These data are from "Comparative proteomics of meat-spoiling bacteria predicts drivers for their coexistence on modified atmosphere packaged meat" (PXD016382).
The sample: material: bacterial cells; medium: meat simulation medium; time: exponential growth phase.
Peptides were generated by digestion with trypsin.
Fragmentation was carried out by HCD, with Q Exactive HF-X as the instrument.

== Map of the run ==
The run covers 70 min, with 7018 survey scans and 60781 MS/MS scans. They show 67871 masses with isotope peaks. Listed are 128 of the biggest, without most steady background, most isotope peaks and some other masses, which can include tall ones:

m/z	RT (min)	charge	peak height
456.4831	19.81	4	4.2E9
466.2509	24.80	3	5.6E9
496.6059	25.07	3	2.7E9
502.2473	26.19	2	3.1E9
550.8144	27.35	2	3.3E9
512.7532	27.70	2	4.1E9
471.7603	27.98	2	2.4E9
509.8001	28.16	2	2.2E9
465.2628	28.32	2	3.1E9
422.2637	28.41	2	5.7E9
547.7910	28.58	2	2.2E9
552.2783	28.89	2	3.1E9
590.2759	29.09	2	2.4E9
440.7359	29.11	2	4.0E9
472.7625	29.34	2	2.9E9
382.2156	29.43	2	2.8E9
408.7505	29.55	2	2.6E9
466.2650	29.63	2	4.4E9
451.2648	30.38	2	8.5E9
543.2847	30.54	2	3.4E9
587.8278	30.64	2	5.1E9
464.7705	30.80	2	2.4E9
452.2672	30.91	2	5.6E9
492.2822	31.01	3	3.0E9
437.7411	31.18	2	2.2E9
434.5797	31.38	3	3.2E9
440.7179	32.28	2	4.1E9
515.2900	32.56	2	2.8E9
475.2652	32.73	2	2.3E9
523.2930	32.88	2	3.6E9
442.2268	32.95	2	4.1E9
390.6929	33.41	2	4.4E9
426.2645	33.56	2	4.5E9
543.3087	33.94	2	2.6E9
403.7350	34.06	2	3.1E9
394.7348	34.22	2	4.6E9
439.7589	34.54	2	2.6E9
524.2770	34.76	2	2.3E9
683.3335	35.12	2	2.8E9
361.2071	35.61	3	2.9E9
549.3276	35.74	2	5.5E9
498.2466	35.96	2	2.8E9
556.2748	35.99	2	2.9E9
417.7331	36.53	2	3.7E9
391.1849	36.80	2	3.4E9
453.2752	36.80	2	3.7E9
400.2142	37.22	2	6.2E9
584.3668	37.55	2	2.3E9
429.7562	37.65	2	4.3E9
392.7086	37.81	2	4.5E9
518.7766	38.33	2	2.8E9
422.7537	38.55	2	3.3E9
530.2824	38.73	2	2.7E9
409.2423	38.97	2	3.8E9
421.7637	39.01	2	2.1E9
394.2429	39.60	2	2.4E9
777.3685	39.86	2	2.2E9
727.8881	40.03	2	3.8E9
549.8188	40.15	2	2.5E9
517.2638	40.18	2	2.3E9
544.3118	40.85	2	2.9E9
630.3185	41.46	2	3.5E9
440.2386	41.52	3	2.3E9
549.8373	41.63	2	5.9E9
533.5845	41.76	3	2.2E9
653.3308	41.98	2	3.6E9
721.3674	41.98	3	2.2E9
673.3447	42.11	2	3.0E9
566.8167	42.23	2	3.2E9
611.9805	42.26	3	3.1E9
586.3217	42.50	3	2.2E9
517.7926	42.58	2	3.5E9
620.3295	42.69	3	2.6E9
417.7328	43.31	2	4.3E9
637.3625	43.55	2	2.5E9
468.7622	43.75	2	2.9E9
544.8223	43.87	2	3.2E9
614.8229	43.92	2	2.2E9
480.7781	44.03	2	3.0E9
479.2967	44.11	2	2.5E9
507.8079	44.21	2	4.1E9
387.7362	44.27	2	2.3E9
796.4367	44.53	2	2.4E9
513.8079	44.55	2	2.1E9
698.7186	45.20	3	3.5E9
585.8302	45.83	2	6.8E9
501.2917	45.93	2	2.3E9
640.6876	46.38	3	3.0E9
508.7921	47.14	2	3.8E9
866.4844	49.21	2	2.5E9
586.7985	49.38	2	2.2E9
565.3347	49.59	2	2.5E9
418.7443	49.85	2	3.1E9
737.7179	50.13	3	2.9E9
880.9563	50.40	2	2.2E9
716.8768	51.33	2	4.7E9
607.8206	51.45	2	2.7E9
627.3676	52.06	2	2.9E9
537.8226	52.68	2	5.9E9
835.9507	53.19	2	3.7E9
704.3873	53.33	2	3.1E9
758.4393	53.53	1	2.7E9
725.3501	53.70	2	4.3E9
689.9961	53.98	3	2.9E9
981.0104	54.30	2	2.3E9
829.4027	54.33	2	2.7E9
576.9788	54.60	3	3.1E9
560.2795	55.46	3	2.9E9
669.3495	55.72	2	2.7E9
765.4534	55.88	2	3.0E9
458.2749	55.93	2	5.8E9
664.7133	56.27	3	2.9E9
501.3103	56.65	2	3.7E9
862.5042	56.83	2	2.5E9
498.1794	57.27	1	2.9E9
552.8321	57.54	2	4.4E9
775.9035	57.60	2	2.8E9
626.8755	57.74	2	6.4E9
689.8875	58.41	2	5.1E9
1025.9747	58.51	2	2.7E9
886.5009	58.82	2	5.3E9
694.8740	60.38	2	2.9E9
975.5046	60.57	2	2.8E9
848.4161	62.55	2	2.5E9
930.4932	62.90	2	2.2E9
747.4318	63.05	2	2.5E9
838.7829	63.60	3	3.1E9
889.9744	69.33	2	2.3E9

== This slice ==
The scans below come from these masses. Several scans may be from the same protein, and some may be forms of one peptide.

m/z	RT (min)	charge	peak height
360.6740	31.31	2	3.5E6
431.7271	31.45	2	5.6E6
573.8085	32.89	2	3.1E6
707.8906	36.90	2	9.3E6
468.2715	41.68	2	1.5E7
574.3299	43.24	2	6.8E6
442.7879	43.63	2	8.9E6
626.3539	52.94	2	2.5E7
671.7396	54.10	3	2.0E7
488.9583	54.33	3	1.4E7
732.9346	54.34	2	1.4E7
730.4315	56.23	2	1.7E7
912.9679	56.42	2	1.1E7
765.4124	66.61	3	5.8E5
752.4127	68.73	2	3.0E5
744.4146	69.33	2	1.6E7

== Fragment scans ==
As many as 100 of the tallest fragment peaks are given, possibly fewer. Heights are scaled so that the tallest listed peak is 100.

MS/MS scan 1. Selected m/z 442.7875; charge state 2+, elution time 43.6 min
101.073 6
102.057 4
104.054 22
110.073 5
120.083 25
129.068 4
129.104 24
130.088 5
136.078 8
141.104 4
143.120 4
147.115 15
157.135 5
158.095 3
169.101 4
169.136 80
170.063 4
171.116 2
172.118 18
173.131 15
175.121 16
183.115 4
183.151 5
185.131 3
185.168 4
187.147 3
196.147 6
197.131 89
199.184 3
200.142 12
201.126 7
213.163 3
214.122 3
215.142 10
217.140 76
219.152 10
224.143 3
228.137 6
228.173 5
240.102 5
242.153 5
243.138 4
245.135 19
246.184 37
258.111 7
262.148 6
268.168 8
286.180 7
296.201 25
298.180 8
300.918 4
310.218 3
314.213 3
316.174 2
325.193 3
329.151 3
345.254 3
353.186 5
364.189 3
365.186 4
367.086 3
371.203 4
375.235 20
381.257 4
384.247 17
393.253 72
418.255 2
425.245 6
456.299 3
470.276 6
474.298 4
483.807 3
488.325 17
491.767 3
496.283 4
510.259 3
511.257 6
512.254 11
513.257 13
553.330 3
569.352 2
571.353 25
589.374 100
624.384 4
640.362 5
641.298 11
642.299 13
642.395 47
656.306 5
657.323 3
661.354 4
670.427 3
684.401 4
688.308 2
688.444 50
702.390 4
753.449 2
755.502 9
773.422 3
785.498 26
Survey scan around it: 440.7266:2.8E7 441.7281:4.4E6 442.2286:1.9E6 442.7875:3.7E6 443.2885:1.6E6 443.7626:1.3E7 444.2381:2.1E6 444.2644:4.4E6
Annotated peaks:
ion	m/z
y5	589.37
b2	197.13
a2	169.14
y7²⁺	393.25
y6	688.44
y7	785.50
b3	296.20
y4	488.33
y7-H2O²⁺	384.25
y1	175.12
int. VT-CO	173.13
int. TI	215.14
int. PVT	298.18
int. VT	201.13
int. VT-H2O	183.12
y1-NH3	158.10
int. TI-CO	187.15
int. VTI	314.21
y6-H2O	670.43
Suggested sequence: VPVTILSR
P(correct): 99%
From: DNA-directed DNA polymerase (dnaX, A0AB35G0U9)

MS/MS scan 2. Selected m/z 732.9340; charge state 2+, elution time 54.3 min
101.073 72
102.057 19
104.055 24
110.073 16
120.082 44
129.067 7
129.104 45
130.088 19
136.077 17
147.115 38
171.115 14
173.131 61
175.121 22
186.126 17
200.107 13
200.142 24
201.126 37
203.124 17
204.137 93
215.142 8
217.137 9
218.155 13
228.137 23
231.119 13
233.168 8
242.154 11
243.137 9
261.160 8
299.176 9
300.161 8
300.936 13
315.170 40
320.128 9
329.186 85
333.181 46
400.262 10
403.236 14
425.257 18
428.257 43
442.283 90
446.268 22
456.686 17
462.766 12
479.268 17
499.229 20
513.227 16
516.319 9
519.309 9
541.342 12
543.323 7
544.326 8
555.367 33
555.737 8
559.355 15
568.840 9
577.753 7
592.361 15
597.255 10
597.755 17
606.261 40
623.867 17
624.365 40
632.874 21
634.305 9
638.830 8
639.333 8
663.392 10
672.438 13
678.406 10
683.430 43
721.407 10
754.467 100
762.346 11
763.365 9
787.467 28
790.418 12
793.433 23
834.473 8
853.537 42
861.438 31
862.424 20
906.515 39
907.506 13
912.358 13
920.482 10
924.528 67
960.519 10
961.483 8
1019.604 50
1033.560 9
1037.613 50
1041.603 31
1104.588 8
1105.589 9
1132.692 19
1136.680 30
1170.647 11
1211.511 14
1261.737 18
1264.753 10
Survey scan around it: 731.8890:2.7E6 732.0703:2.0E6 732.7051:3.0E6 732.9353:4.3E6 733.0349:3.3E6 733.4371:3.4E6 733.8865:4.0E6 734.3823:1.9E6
Annotated peaks:
ion	m/z
y2	204.14
b3	329.19
imm Q	101.07
y8	924.53
a2	173.13
b9	1019.60
y9	1037.61
y3	333.18
y1-H2O	129.10
b4	428.26
y3-H2O	315.17
y11-NH3²⁺	624.37
b8	906.52
y1	147.12
b2	201.13
y10	1136.68
y7	787.47
int. QV-CO	200.14
int. QV	228.14
b7	793.43
y4	446.27
y11²⁺	632.87
imm E	102.06
y1-NH3	130.09
b10	1132.69
b11	1261.74
y11-H2O²⁺	623.87
int. LHDI	479.27
y2-H2O	186.13
imm H	110.07
y5	559.36
y6	672.44
y8-NH3	907.51
b5	541.34
y8²⁺	462.77
int. LQ	242.15
b6	678.41
y11	1264.75
a4	400.26
int. IE	243.14
y10²⁺	568.84
y9²⁺	519.31
int. IE-CO	215.14
int. IEG	300.16
Suggested sequence: SLQVLHDILIEGK
P(correct): 99%
From: DNA-directed DNA polymerase (dnaX, A0AB35G0U9)

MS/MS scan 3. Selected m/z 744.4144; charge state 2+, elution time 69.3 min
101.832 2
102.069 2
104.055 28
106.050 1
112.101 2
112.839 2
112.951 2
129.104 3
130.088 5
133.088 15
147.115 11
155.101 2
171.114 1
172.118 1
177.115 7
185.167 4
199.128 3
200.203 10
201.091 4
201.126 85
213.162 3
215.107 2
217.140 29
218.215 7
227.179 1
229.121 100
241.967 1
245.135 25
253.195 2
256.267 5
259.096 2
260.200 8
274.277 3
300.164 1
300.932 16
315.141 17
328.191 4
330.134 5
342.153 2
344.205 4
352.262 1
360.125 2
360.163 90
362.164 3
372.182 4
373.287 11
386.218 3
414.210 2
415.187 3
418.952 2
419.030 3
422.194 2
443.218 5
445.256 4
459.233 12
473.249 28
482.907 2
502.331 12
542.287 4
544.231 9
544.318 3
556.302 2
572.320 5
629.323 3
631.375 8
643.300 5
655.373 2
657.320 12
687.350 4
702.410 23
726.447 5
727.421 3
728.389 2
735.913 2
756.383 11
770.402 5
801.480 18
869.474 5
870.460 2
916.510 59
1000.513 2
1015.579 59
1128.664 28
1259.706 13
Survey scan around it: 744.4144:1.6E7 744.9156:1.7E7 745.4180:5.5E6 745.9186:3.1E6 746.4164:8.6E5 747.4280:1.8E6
Annotated peaks:
ion	m/z
b2	229.12
b3	360.16
a2	201.13
y8	916.51
y9	1015.58
int. IM-CO	217.14
b4	473.25
y10	1128.66
imm M	104.06
int. IM	245.14
y6	702.41
y7	801.48
y11	1259.71
y4	502.33
int. MLVD	459.23
y1	147.12
y3	373.29
y5	631.38
y2	260.20
int. AEEL	443.22
b5	572.32
y1-NH3	130.09
int. AEE	330.13
int. LVD	328.19
int. LV-CO	185.17
int. MLV	344.21
int. EEL	372.18
int. AE	201.09
b6	687.35
a4	445.26
int. LV	213.16
y1-H2O	129.10
int. DVAE	415.19
b3-H2O	342.15
int. VD	215.11
int. EE	259.10
int. LI	227.18
int. VA	171.11
Suggested sequence: DIMLVDVAEELIK
P(correct): 99%
From: DNA-directed DNA polymerase (dnaX, A0AB35G0U9)

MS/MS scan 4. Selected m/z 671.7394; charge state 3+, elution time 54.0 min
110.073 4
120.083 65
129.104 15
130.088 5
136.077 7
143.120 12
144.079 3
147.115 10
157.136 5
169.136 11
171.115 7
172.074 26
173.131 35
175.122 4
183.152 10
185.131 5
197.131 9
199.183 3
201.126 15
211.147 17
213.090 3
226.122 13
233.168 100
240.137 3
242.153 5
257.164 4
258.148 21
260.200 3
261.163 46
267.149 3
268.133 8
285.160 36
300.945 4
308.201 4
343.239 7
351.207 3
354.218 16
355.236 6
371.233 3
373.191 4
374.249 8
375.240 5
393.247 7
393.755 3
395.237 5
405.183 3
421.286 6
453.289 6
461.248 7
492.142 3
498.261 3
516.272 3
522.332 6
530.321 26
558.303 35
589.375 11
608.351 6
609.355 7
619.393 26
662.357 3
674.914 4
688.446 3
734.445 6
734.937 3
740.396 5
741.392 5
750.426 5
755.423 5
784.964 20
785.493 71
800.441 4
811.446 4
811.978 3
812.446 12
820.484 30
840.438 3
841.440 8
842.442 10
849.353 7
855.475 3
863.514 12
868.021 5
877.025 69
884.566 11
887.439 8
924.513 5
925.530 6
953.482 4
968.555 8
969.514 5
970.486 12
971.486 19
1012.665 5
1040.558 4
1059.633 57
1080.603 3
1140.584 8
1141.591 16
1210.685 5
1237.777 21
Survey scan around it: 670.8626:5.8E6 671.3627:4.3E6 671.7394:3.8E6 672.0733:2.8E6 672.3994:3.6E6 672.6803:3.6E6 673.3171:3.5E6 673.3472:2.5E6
Compared with scan 1, this peptide measures about 1128.64 Da heavier. Shared peaks include that scan's y1, y5, y6 and y7.
Annotated peaks:
ion	m/z
a2	233.17
y7	785.49
y16²⁺	877.03
imm F	120.08
b2	261.16
int. VT-CO	173.13
y15²⁺	820.48
y11²⁺	619.39
y11	1237.78
y14²⁺	784.96
int. PQK	354.22
int. VT	201.13
int. PQ	226.12
y5	589.38
int. VP-CO	169.14
y8	884.57
int. VP	197.13
b3	374.25
int. PQKV	453.29
y13²⁺	734.45
int. LA	185.13
y3	375.24
b16-NH3²⁺	868.02
int. LA-CO	157.14
y9	1012.67
y1	175.12
y12-H2O²⁺	674.91
int. QK	257.16
b8-H2O	855.48
y6	688.45
Suggested sequence: FILATTEPQKVPVTILSR
P(correct): 99%
From: DNA-directed DNA polymerase (dnaX, A0AB35G0U9)

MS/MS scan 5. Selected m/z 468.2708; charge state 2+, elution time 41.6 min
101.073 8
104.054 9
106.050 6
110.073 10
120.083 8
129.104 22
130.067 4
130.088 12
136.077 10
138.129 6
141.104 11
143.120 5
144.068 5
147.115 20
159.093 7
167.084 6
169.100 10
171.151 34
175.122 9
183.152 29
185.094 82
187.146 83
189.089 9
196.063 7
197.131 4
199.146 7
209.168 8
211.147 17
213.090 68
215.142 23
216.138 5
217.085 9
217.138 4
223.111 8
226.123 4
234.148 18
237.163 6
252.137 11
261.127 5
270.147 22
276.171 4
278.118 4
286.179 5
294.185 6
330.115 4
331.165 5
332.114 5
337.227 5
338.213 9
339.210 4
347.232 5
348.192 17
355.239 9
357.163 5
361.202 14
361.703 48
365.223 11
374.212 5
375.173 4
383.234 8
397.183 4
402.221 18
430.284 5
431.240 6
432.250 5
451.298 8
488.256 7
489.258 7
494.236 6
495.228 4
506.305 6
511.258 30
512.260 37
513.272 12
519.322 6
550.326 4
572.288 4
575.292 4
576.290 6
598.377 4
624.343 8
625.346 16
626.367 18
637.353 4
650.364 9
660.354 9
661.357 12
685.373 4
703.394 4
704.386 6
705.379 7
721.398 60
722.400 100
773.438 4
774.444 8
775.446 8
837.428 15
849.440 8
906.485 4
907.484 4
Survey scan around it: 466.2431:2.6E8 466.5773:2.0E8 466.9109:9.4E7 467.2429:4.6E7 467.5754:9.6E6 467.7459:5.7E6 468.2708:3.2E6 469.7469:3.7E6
Annotated peaks:
ion	m/z
a2	187.15
y7	721.40
b2	215.14
y1-H2O	129.10
y1	147.12
y2	234.15
y7²⁺	361.20
y1-NH3	130.09
imm M	104.05
y6	650.36
y5	519.32
y2-H2O	216.14
y3	347.23
b3	286.18
int. AMTA	375.17
y7-H2O	703.39
b2-H2O	197.13
Suggested sequence: TLAMTALSK
P(correct): 99%
From: Type I pantothenate kinase (KII88_06720, A0AB35G0U1)

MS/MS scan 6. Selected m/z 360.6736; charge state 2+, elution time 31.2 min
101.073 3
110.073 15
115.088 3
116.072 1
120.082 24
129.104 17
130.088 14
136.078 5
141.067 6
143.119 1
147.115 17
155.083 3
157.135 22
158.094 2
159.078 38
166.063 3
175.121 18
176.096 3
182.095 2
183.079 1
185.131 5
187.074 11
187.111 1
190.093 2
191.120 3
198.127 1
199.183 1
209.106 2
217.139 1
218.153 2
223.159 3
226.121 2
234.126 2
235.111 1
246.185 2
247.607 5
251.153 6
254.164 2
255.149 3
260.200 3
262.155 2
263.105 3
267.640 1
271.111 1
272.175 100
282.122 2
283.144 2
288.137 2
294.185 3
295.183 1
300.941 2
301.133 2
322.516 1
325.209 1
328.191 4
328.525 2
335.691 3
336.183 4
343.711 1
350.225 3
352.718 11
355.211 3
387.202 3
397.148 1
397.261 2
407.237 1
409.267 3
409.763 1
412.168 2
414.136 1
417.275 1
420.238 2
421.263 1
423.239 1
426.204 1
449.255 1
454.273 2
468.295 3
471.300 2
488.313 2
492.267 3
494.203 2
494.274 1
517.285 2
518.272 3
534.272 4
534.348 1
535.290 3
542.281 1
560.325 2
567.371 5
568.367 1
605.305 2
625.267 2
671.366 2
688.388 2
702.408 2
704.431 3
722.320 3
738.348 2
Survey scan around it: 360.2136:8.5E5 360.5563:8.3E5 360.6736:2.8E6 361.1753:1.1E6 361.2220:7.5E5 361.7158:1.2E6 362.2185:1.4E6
Annotated peaks:
ion	m/z
a2	159.08
y1	175.12
b2	187.07
y5	534.27
y1-NH3	158.09
y6	605.31
y2	262.16
y5²⁺	267.64
Suggested sequence: DAASNSR
P(correct): 25%
From: DNA-directed DNA polymerase (dnaX, A0AB35G0U9), if the peptide is right

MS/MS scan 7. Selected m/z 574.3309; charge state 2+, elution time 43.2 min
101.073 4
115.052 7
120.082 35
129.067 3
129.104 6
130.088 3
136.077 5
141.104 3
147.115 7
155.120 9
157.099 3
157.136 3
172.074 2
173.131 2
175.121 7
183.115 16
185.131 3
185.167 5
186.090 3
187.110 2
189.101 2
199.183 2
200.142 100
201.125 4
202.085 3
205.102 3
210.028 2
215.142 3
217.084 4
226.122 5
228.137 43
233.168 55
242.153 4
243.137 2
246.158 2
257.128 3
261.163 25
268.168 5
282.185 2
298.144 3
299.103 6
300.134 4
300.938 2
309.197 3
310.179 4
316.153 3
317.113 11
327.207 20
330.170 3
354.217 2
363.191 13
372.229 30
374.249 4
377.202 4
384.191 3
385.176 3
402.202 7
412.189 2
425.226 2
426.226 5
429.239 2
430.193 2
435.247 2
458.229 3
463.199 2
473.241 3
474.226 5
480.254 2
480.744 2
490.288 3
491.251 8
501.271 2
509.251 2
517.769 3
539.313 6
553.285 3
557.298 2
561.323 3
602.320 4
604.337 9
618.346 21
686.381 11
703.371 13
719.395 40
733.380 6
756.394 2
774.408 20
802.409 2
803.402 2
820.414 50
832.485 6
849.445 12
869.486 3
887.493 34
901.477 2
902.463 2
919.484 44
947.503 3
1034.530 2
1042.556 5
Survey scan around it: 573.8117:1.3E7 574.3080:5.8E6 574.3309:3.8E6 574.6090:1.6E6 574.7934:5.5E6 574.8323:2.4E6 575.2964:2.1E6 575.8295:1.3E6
Against scan 4, the neutral mass is about 865.55 Da lighter. The peaks in common include that scan's b2 and b3. Shifted by that mass: that scan's y9 to 147.12 (y1 here), y11 to 372.23 (y3 here).
Annotated peaks:
ion	m/z
a2	233.17
imm F	120.08
y8	887.49
y3	372.23
b2	261.16
y7	774.41
y6	703.37
y1	147.12
y1-H2O	129.10
b3	374.25
y5	602.32
imm Q	101.07
y1-NH3	130.09
y8-H2O	869.49
y7-H2O	756.39
y3-H2O	354.22
y8-H2O²⁺	435.25
y4	501.27
Suggested sequence: FILATTEPQK
P(correct): 99%
From: DNA-directed DNA polymerase (dnaX, A0AB35G0U9)
Likely co-fragmented peptide: GGSDITGAIMAR, 2+, precursor 574.79. Ions: b2 115.05, y1 175.12, b3 202.09, y2 246.16, b4 317.11, y3 377.20, y4 490.29, y5 561.32, y6 618.35, y7 719.40, y8 832.49, y9 947.50

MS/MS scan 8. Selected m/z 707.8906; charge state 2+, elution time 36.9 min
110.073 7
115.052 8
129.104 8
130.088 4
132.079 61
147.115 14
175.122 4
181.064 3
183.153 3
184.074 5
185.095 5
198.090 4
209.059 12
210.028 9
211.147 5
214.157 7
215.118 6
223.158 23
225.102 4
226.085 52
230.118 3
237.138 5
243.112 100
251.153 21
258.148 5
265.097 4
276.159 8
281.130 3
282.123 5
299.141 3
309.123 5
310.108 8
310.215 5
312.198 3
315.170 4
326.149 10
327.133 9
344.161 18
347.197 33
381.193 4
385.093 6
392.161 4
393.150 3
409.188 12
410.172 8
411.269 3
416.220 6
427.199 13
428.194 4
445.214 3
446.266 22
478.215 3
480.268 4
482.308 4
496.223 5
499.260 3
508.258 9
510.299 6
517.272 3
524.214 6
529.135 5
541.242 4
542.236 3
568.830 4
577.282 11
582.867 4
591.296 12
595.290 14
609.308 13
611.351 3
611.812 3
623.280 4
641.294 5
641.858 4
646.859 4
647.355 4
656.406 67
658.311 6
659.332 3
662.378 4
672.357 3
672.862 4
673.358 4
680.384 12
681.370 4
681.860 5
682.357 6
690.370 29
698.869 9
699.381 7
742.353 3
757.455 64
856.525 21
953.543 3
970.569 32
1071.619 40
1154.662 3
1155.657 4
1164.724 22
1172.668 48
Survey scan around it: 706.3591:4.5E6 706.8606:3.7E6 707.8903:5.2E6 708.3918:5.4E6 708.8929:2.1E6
Annotated peaks:
ion	m/z
b2	243.11
y6	656.41
y7	757.46
b2-NH3	226.09
y11	1172.67
y10	1071.62
y3	347.20
y9	970.57
y4	446.27
y8	856.53
b3	344.16
y1	147.12
b4-H2O	427.20
b3-H2O	326.15
b3-NH3	327.13
y1-H2O	129.10
y2	276.16
precursor-NH3²⁺	699.38
int. PIVAE	510.30
a2	215.12
int. TTNV	416.22
y2-H2O	258.15
b6-NH3	641.29
int. PI	211.15
int. PIV	310.22
int. TNV	315.17
y1-NH3	130.09
y12-H2O²⁺	641.86
b5-H2O	541.24
y11-H2O M+1	1155.66
b2-H2O	225.10
y11-H2O	1154.66
b7-NH3	742.35
int. QT	230.12
int. PI-CO	183.15
int. VTPI	411.27
y9-NH3	953.54
int. TPI	312.20
b4	445.21
Suggested sequence: NQTTNVTPIVAEK
P(correct): 99%
From: DNA-directed DNA polymerase (dnaX, A0AB35G0U9)

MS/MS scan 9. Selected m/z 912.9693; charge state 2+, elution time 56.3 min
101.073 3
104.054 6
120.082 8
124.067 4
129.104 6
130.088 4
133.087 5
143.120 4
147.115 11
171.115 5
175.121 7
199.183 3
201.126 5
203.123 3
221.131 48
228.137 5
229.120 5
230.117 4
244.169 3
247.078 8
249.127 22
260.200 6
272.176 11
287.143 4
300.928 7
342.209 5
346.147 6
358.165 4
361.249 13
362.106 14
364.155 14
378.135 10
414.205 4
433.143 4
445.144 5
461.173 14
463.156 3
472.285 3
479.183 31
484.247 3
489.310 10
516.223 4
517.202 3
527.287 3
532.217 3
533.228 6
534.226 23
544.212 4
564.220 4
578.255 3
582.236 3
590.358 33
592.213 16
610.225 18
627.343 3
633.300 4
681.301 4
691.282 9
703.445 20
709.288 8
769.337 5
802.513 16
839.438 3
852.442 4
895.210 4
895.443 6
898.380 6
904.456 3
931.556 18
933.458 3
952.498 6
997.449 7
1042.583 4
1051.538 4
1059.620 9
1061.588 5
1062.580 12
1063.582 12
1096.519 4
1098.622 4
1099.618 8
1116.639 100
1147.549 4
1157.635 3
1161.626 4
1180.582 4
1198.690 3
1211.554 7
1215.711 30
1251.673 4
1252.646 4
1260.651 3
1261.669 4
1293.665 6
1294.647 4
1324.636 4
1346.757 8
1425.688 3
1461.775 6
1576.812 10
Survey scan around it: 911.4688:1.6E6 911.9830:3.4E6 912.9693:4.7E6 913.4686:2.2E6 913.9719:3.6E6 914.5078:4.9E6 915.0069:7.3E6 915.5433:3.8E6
Annotated peaks:
ion	m/z
y10	1116.64
a2	221.13
y5	590.36
b4	479.18
y11	1215.71
b2	249.13
y6	703.45
b5	610.23
y8	931.56
y7	802.51
b5-H2O	592.21
int. DDM	362.11
b4-H2O	461.17
b3	364.16
y3	361.25
y1	147.12
int. FDD	378.14
y14	1576.81
y4	489.31
y9	1059.62
b6-H2O	691.28
y12	1346.76
y10-NH3	1099.62
int. DM	247.08
imm F	120.08
b6	709.29
imm M	104.05
y1-H2O	129.10
y2	260.20
y13	1461.78
b3-H2O	346.15
int. EV-CO	201.13
int. EV	229.12
int. EVI	342.21
y1-NH3	130.09
y9-NH3	1042.58
int. TQ	230.12
int. VGQE	414.21
a6	681.30
y10-H2O	1098.62
y4-NH3	472.29
precursor-NH3²⁺	904.46
imm Q	101.07
y11-NH3	1198.69
Suggested sequence: TFDDMVGQEVITQTLK
P(correct): 99%
From: DNA-directed DNA polymerase (dnaX, A0AB35G0U9)
Likely co-fragmented peptide: GIETTLDVVEGM[Oxidation]QFDR, 2+, precursor 913.44. Ions: b2 171.12, y1 175.12, y6 769.34, y7 898.38, y8 997.45, y9 1096.52, y10 1211.55, y11 1324.64, y12 1425.69

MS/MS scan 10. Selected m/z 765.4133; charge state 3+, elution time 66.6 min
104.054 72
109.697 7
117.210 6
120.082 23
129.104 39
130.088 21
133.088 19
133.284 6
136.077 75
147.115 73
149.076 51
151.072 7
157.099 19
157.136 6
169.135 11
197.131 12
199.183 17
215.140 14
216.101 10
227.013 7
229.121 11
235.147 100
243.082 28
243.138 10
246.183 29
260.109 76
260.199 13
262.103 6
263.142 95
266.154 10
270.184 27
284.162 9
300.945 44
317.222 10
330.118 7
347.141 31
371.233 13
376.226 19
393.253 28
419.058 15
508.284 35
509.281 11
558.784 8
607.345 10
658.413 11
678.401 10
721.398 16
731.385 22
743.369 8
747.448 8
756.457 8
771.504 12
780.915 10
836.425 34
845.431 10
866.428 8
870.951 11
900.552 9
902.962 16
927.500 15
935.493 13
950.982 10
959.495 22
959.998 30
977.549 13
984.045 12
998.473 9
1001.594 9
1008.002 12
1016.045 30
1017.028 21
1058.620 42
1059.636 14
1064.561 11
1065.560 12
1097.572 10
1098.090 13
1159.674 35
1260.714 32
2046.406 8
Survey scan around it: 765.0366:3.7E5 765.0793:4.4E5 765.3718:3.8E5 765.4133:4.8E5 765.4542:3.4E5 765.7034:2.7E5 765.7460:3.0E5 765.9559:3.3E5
Annotated peaks:
ion	m/z
a2	235.15
b2	263.14
imm Y	136.08
y1	147.12
imm M	104.05
y1-H2O	129.10
y11-H2O	1159.67
y15-H2O²⁺	836.43
y17²⁺ M+1	960.00
y18²⁺	1016.05
imm F	120.08
y13²⁺	731.39
y17²⁺	959.50
y1-NH3	130.09
b3	376.23
y16²⁺	902.96
y17-CH4SO²⁺	927.50
y9	977.55
y2	260.20
b19-NH3²⁺	1065.56
y18-CH4SO²⁺	984.05
y10	1064.56
y16-CH4SO²⁺	870.95
int. ID	229.12
y15²⁺	845.43
y17-NH3²⁺	950.98
y14²⁺	780.92
y19²⁺	1097.57
b9²⁺	558.78
Suggested sequence: VYIIDEVHM[Oxidation]LSNSAFNALLK at M+1
P(correct): 98%
From: DNA-directed DNA polymerase (dnaX, A0AB35G0U9)

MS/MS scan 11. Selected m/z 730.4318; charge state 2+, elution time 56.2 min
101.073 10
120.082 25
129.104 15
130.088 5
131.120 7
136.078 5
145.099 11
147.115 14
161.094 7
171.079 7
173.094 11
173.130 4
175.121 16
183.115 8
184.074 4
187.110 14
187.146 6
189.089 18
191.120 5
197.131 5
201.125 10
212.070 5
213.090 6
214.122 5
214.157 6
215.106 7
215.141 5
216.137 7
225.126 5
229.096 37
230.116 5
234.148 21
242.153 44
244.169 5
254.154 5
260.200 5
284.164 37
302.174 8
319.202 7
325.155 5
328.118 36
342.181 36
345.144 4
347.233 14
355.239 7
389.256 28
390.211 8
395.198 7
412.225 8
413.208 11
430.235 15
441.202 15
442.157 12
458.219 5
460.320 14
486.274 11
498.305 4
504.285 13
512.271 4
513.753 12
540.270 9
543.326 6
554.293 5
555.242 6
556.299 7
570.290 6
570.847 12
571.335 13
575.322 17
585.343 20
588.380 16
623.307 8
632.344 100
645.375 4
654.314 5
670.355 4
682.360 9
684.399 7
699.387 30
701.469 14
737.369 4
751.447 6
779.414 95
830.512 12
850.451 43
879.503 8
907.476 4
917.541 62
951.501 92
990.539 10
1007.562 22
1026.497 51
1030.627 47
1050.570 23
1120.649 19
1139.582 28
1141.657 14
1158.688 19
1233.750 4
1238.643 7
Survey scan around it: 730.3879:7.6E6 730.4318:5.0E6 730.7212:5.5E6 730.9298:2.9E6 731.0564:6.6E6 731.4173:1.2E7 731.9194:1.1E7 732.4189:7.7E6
Annotated peaks:
ion	m/z
y8	917.54
y9	1030.63
b3-H2O	284.16
y2	234.15
y10	1158.69
b2	189.09
y5	588.38
b4	430.24
y1-H2O	129.10
y10-NH3	1141.66
y4	460.32
y6	701.47
y1	147.12
y3	347.23
y10-NH3²⁺	571.34
y7	830.51
y10-H2O²⁺	570.85
b4-NH3	413.21
imm Q	101.07
b4-H2O	412.23
b3	302.17
int. IQL	355.24
y2-H2O	216.14
a2	161.09
b2-H2O	171.08
b5	543.33
y1-NH3	130.09
Suggested sequence: STIQLSELQLLSK
P(correct): 99%
From: DNA-directed DNA polymerase (dnaX, A0AB35G0U9)

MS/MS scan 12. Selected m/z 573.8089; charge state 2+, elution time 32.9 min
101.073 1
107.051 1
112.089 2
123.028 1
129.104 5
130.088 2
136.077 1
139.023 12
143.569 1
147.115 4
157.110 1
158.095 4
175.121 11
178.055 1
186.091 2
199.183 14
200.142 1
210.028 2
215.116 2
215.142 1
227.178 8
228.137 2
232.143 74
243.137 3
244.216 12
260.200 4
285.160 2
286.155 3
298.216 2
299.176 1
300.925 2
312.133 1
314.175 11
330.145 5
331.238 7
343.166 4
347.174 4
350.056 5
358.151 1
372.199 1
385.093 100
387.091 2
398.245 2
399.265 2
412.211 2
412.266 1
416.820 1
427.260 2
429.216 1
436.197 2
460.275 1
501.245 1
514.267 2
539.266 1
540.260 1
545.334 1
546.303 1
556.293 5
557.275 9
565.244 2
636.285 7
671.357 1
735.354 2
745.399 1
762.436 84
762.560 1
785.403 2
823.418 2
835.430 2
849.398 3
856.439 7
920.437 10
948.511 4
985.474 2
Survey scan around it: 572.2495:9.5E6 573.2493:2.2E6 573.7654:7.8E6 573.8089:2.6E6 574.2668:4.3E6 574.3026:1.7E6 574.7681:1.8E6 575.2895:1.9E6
Annotated peaks:
ion	m/z
a2	199.18
y1	175.12
y9	920.44
b2	227.18
y6	636.29
y9-CH4SO	856.44
y1-NH3	158.10
y8	849.40
y8-CH4SO	785.40
y5	565.24
y7	735.35
b3	298.22
imm R-NH3	112.09
y5-CH4SO	501.25
y7-CH4SO	671.36
y1-H2O	157.11
Suggested sequence: IIANVAEGGM[Oxidation]R
P(correct): 90%
From: DNA-directed DNA polymerase (dnaX, A0AB35G0U9)

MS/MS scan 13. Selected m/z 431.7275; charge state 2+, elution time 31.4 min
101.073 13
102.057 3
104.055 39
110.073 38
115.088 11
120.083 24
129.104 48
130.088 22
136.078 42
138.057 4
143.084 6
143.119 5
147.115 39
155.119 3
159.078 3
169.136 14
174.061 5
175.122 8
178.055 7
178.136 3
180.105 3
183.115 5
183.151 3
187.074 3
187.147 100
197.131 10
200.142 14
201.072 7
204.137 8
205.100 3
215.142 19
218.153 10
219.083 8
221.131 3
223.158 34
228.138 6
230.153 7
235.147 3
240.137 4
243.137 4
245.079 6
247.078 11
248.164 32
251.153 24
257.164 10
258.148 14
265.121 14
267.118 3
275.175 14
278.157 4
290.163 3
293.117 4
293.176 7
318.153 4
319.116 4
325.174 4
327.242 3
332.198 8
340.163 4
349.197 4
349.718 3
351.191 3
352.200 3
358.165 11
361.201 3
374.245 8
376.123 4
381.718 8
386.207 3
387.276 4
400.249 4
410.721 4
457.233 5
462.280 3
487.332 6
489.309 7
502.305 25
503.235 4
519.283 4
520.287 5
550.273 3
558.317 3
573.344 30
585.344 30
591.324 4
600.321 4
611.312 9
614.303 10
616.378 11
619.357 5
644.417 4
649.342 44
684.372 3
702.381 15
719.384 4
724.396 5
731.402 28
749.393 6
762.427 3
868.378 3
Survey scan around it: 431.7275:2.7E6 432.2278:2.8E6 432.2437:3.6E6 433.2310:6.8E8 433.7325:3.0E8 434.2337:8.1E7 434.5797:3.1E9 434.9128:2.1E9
Annotated peaks:
ion	m/z
y1-H2O	129.10
y1	147.12
imm M	104.06
y6	731.40
y1-NH3	130.09
y2	275.18
y2-NH3	258.15
imm Q	101.07
b2	247.08
y5	616.38
y2-H2O	257.16
a2	219.08
y3	374.25
y4	487.33
b3	376.12
imm E	102.06
Suggested sequence: MDELVQK
P(correct): 99%
From: Type I pantothenate kinase (KII88_06720, A0AB35G0U1)
Likely co-fragmented peptide: TLM[Oxidation]GLNAK, 2+, precursor 432.24. Ions: b2 215.14, y2 218.15, y3 332.20, y5 502.31, y6 649.34, y7 762.43

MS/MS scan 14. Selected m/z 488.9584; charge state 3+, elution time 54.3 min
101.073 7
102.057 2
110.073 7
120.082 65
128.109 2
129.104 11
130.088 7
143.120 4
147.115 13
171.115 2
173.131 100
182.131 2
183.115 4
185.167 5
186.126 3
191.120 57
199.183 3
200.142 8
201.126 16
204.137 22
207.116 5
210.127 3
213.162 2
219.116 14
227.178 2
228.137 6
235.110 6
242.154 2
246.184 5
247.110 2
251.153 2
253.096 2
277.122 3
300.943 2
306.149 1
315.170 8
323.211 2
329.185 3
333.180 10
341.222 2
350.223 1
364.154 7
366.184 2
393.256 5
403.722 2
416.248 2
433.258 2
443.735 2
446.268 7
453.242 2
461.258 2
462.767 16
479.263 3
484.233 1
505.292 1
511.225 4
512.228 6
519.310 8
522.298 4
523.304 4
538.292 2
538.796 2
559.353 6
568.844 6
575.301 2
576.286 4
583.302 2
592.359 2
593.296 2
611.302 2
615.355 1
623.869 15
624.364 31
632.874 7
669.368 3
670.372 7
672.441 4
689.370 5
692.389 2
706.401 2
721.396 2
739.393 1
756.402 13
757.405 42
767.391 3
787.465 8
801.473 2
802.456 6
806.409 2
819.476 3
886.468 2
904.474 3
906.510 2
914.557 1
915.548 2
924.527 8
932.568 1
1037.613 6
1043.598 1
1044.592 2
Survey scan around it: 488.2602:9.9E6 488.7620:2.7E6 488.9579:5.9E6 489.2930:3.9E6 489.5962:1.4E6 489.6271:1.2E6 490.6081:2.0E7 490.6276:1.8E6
Same neutral mass as scan 2, at another charge and at about the same time. The peaks in common include that scan's y6, y7, y8, y8²⁺, y9, y9²⁺, y10²⁺ and y11²⁺.
Annotated peaks:
ion	m/z
a2	173.13
y11-NH3²⁺	624.36
y2	204.14
b2	201.13
y8²⁺	462.77
y11-H2O²⁺	623.87
y1	147.12
y1-H2O	129.10
y3	333.18
y7	787.47
y3-H2O	315.17
int. QV-CO	200.14
y9²⁺	519.31
y8	924.53
y4	446.27
y1-NH3	130.09
y11²⁺	632.87
imm Q	101.07
imm H	110.07
y10²⁺	568.84
y5	559.35
y9	1037.61
int. QV	228.14
int. VL-CO	185.17
y6	672.44
b2-H2O	183.12
y2-H2O	186.13
b3	329.19
int. IL-CO	199.18
int. LH	251.15
int. LHD	366.18
int. LQV	341.22
int. LQ	242.15
b8	906.51
int. HD	253.10
imm E	102.06
int. VL	213.16
int. IL	227.18
int. VLH	350.22
Suggested sequence: SLQVLHDILIEGK
P(correct): 99%
From: DNA-directed DNA polymerase (dnaX, A0AB35G0U9)
Likely co-fragmented peptide: AFSFEFVK, 2+, precursor 487.76. Ions: b2 219.12, y2 246.18, b3 306.15, y3 393.26, y4 522.30, y5 669.37, y6 756.40

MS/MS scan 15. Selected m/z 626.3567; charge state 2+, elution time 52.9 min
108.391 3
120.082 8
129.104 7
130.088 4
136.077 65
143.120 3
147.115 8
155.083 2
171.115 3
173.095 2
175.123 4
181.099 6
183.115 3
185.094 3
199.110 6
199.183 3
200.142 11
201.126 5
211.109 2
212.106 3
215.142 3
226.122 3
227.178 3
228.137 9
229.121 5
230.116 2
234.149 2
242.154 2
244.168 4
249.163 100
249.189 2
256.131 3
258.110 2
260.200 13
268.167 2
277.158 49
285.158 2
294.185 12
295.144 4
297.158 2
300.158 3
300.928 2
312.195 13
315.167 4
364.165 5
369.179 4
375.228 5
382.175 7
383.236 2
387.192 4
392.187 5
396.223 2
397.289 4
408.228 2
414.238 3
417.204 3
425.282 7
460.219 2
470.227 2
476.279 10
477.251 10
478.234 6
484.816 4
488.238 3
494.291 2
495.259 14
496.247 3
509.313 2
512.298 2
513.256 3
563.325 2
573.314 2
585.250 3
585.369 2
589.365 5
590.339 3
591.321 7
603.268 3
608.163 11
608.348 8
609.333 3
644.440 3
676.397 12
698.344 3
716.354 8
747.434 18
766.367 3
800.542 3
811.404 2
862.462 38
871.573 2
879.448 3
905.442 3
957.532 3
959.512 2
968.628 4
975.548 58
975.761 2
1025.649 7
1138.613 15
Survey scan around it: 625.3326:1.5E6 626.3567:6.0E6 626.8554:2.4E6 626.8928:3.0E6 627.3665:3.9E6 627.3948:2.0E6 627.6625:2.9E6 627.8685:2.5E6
Annotated peaks:
ion	m/z
a2	249.16
imm Y	136.08
y9	975.55
b2	277.16
y8	862.46
y7	747.43
y10	1138.61
y2	260.20
y6	676.40
y4	476.28
y1	147.12
y1-H2O	129.10
int. YLD	392.19
y3	375.23
y5	589.37
int. LD	229.12
int. SL	201.13
y1-NH3	130.09
int. LDAS	387.19
int. LT	215.14
int. SLTD	417.20
y9-H2O	957.53
int. LDA	300.16
int. SL-H2O	183.12
Suggested sequence: IYLDASLTDIK
P(correct): 99%
From: Type I pantothenate kinase (KII88_06720, A0AB35G0U1)
Likely co-fragmented peptide: NLGPAGVTVAIIK, 2+, precursor 626.89. Ions: b2 228.14, b3 285.16, y6 644.44, y9 871.57, y10 968.63, y11 1025.65

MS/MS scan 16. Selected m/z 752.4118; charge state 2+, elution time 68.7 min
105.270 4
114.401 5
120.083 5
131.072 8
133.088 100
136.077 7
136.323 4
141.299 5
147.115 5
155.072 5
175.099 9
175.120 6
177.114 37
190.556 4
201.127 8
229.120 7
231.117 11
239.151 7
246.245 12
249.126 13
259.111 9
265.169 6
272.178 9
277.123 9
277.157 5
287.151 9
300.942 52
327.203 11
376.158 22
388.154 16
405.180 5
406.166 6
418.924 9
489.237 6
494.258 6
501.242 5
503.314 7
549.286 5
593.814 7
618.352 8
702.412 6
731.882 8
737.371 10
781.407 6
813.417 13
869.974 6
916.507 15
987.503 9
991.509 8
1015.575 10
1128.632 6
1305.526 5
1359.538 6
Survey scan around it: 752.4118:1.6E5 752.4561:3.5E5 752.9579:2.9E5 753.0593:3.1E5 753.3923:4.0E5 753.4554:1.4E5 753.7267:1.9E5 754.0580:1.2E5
Against scan 3, this peptide measures about 15.99 Da heavier. Recurring here: scan 3's b2, y1, y6, y8 and y9. Moved by the same mass: that scan's b3 to 376.16, b4 to 489.24.
Annotated peaks:
ion	m/z
b3	376.16
y8	916.51
y9	1015.58
a2	201.13
b2	229.12
y6	702.41
b4	489.24
y1	147.12
Suggested sequence: DIM[Oxidation]LVDVAEELIK
P(correct): 90%
From: DNA-directed DNA polymerase (dnaX, A0AB35G0U9)

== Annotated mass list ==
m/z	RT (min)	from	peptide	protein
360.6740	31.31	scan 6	DAASNSR (only a guess)	dnaX, if the peptide is right
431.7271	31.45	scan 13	MDELVQK	Type I pantothenate kinase (A0AB35G0U1)
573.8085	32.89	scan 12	IIANVAEGGM[Oxidation]R	dnaX
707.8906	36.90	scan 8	NQTTNVTPIVAEK	dnaX
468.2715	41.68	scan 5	TLAMTALSK	Type I pantothenate kinase (A0AB35G0U1)
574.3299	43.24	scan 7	FILATTEPQK	dnaX
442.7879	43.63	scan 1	VPVTILSR	dnaX
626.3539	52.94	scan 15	IYLDASLTDIK	Type I pantothenate kinase (A0AB35G0U1)
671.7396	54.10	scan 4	FILATTEPQKVPVTILSR	dnaX
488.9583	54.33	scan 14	SLQVLHDILIEGK	dnaX
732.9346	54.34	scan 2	SLQVLHDILIEGK	dnaX
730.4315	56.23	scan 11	STIQLSELQLLSK	dnaX
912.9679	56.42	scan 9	TFDDMVGQEVITQTLK	dnaX
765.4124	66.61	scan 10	VYIIDEVHM[Oxidation]LSNSAFNALLK at M+1	dnaX
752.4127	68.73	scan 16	DIM[Oxidation]LVDVAEELIK	dnaX
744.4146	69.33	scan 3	DIMLVDVAEELIK	dnaX

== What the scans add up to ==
- Scans 1, 2, 3, 4, 7, 8, 9, 10, 11, 12, 14 and 16: 10 peptides of DNA-directed DNA polymerase (dnaX, A0AB35G0U9). These scans cover residues 14-29, 109-128, 139-156, 192-202, 251-263, 278-303 and 378-390 of its 588 residues. Scan 6 may belong here too.
- Scans 5, 13 and 15: 3 peptides of Type I pantothenate kinase (KII88_06720, A0AB35G0U1). These scans cover residues 1-7, 136-146 and 153-161 of its 224 residues.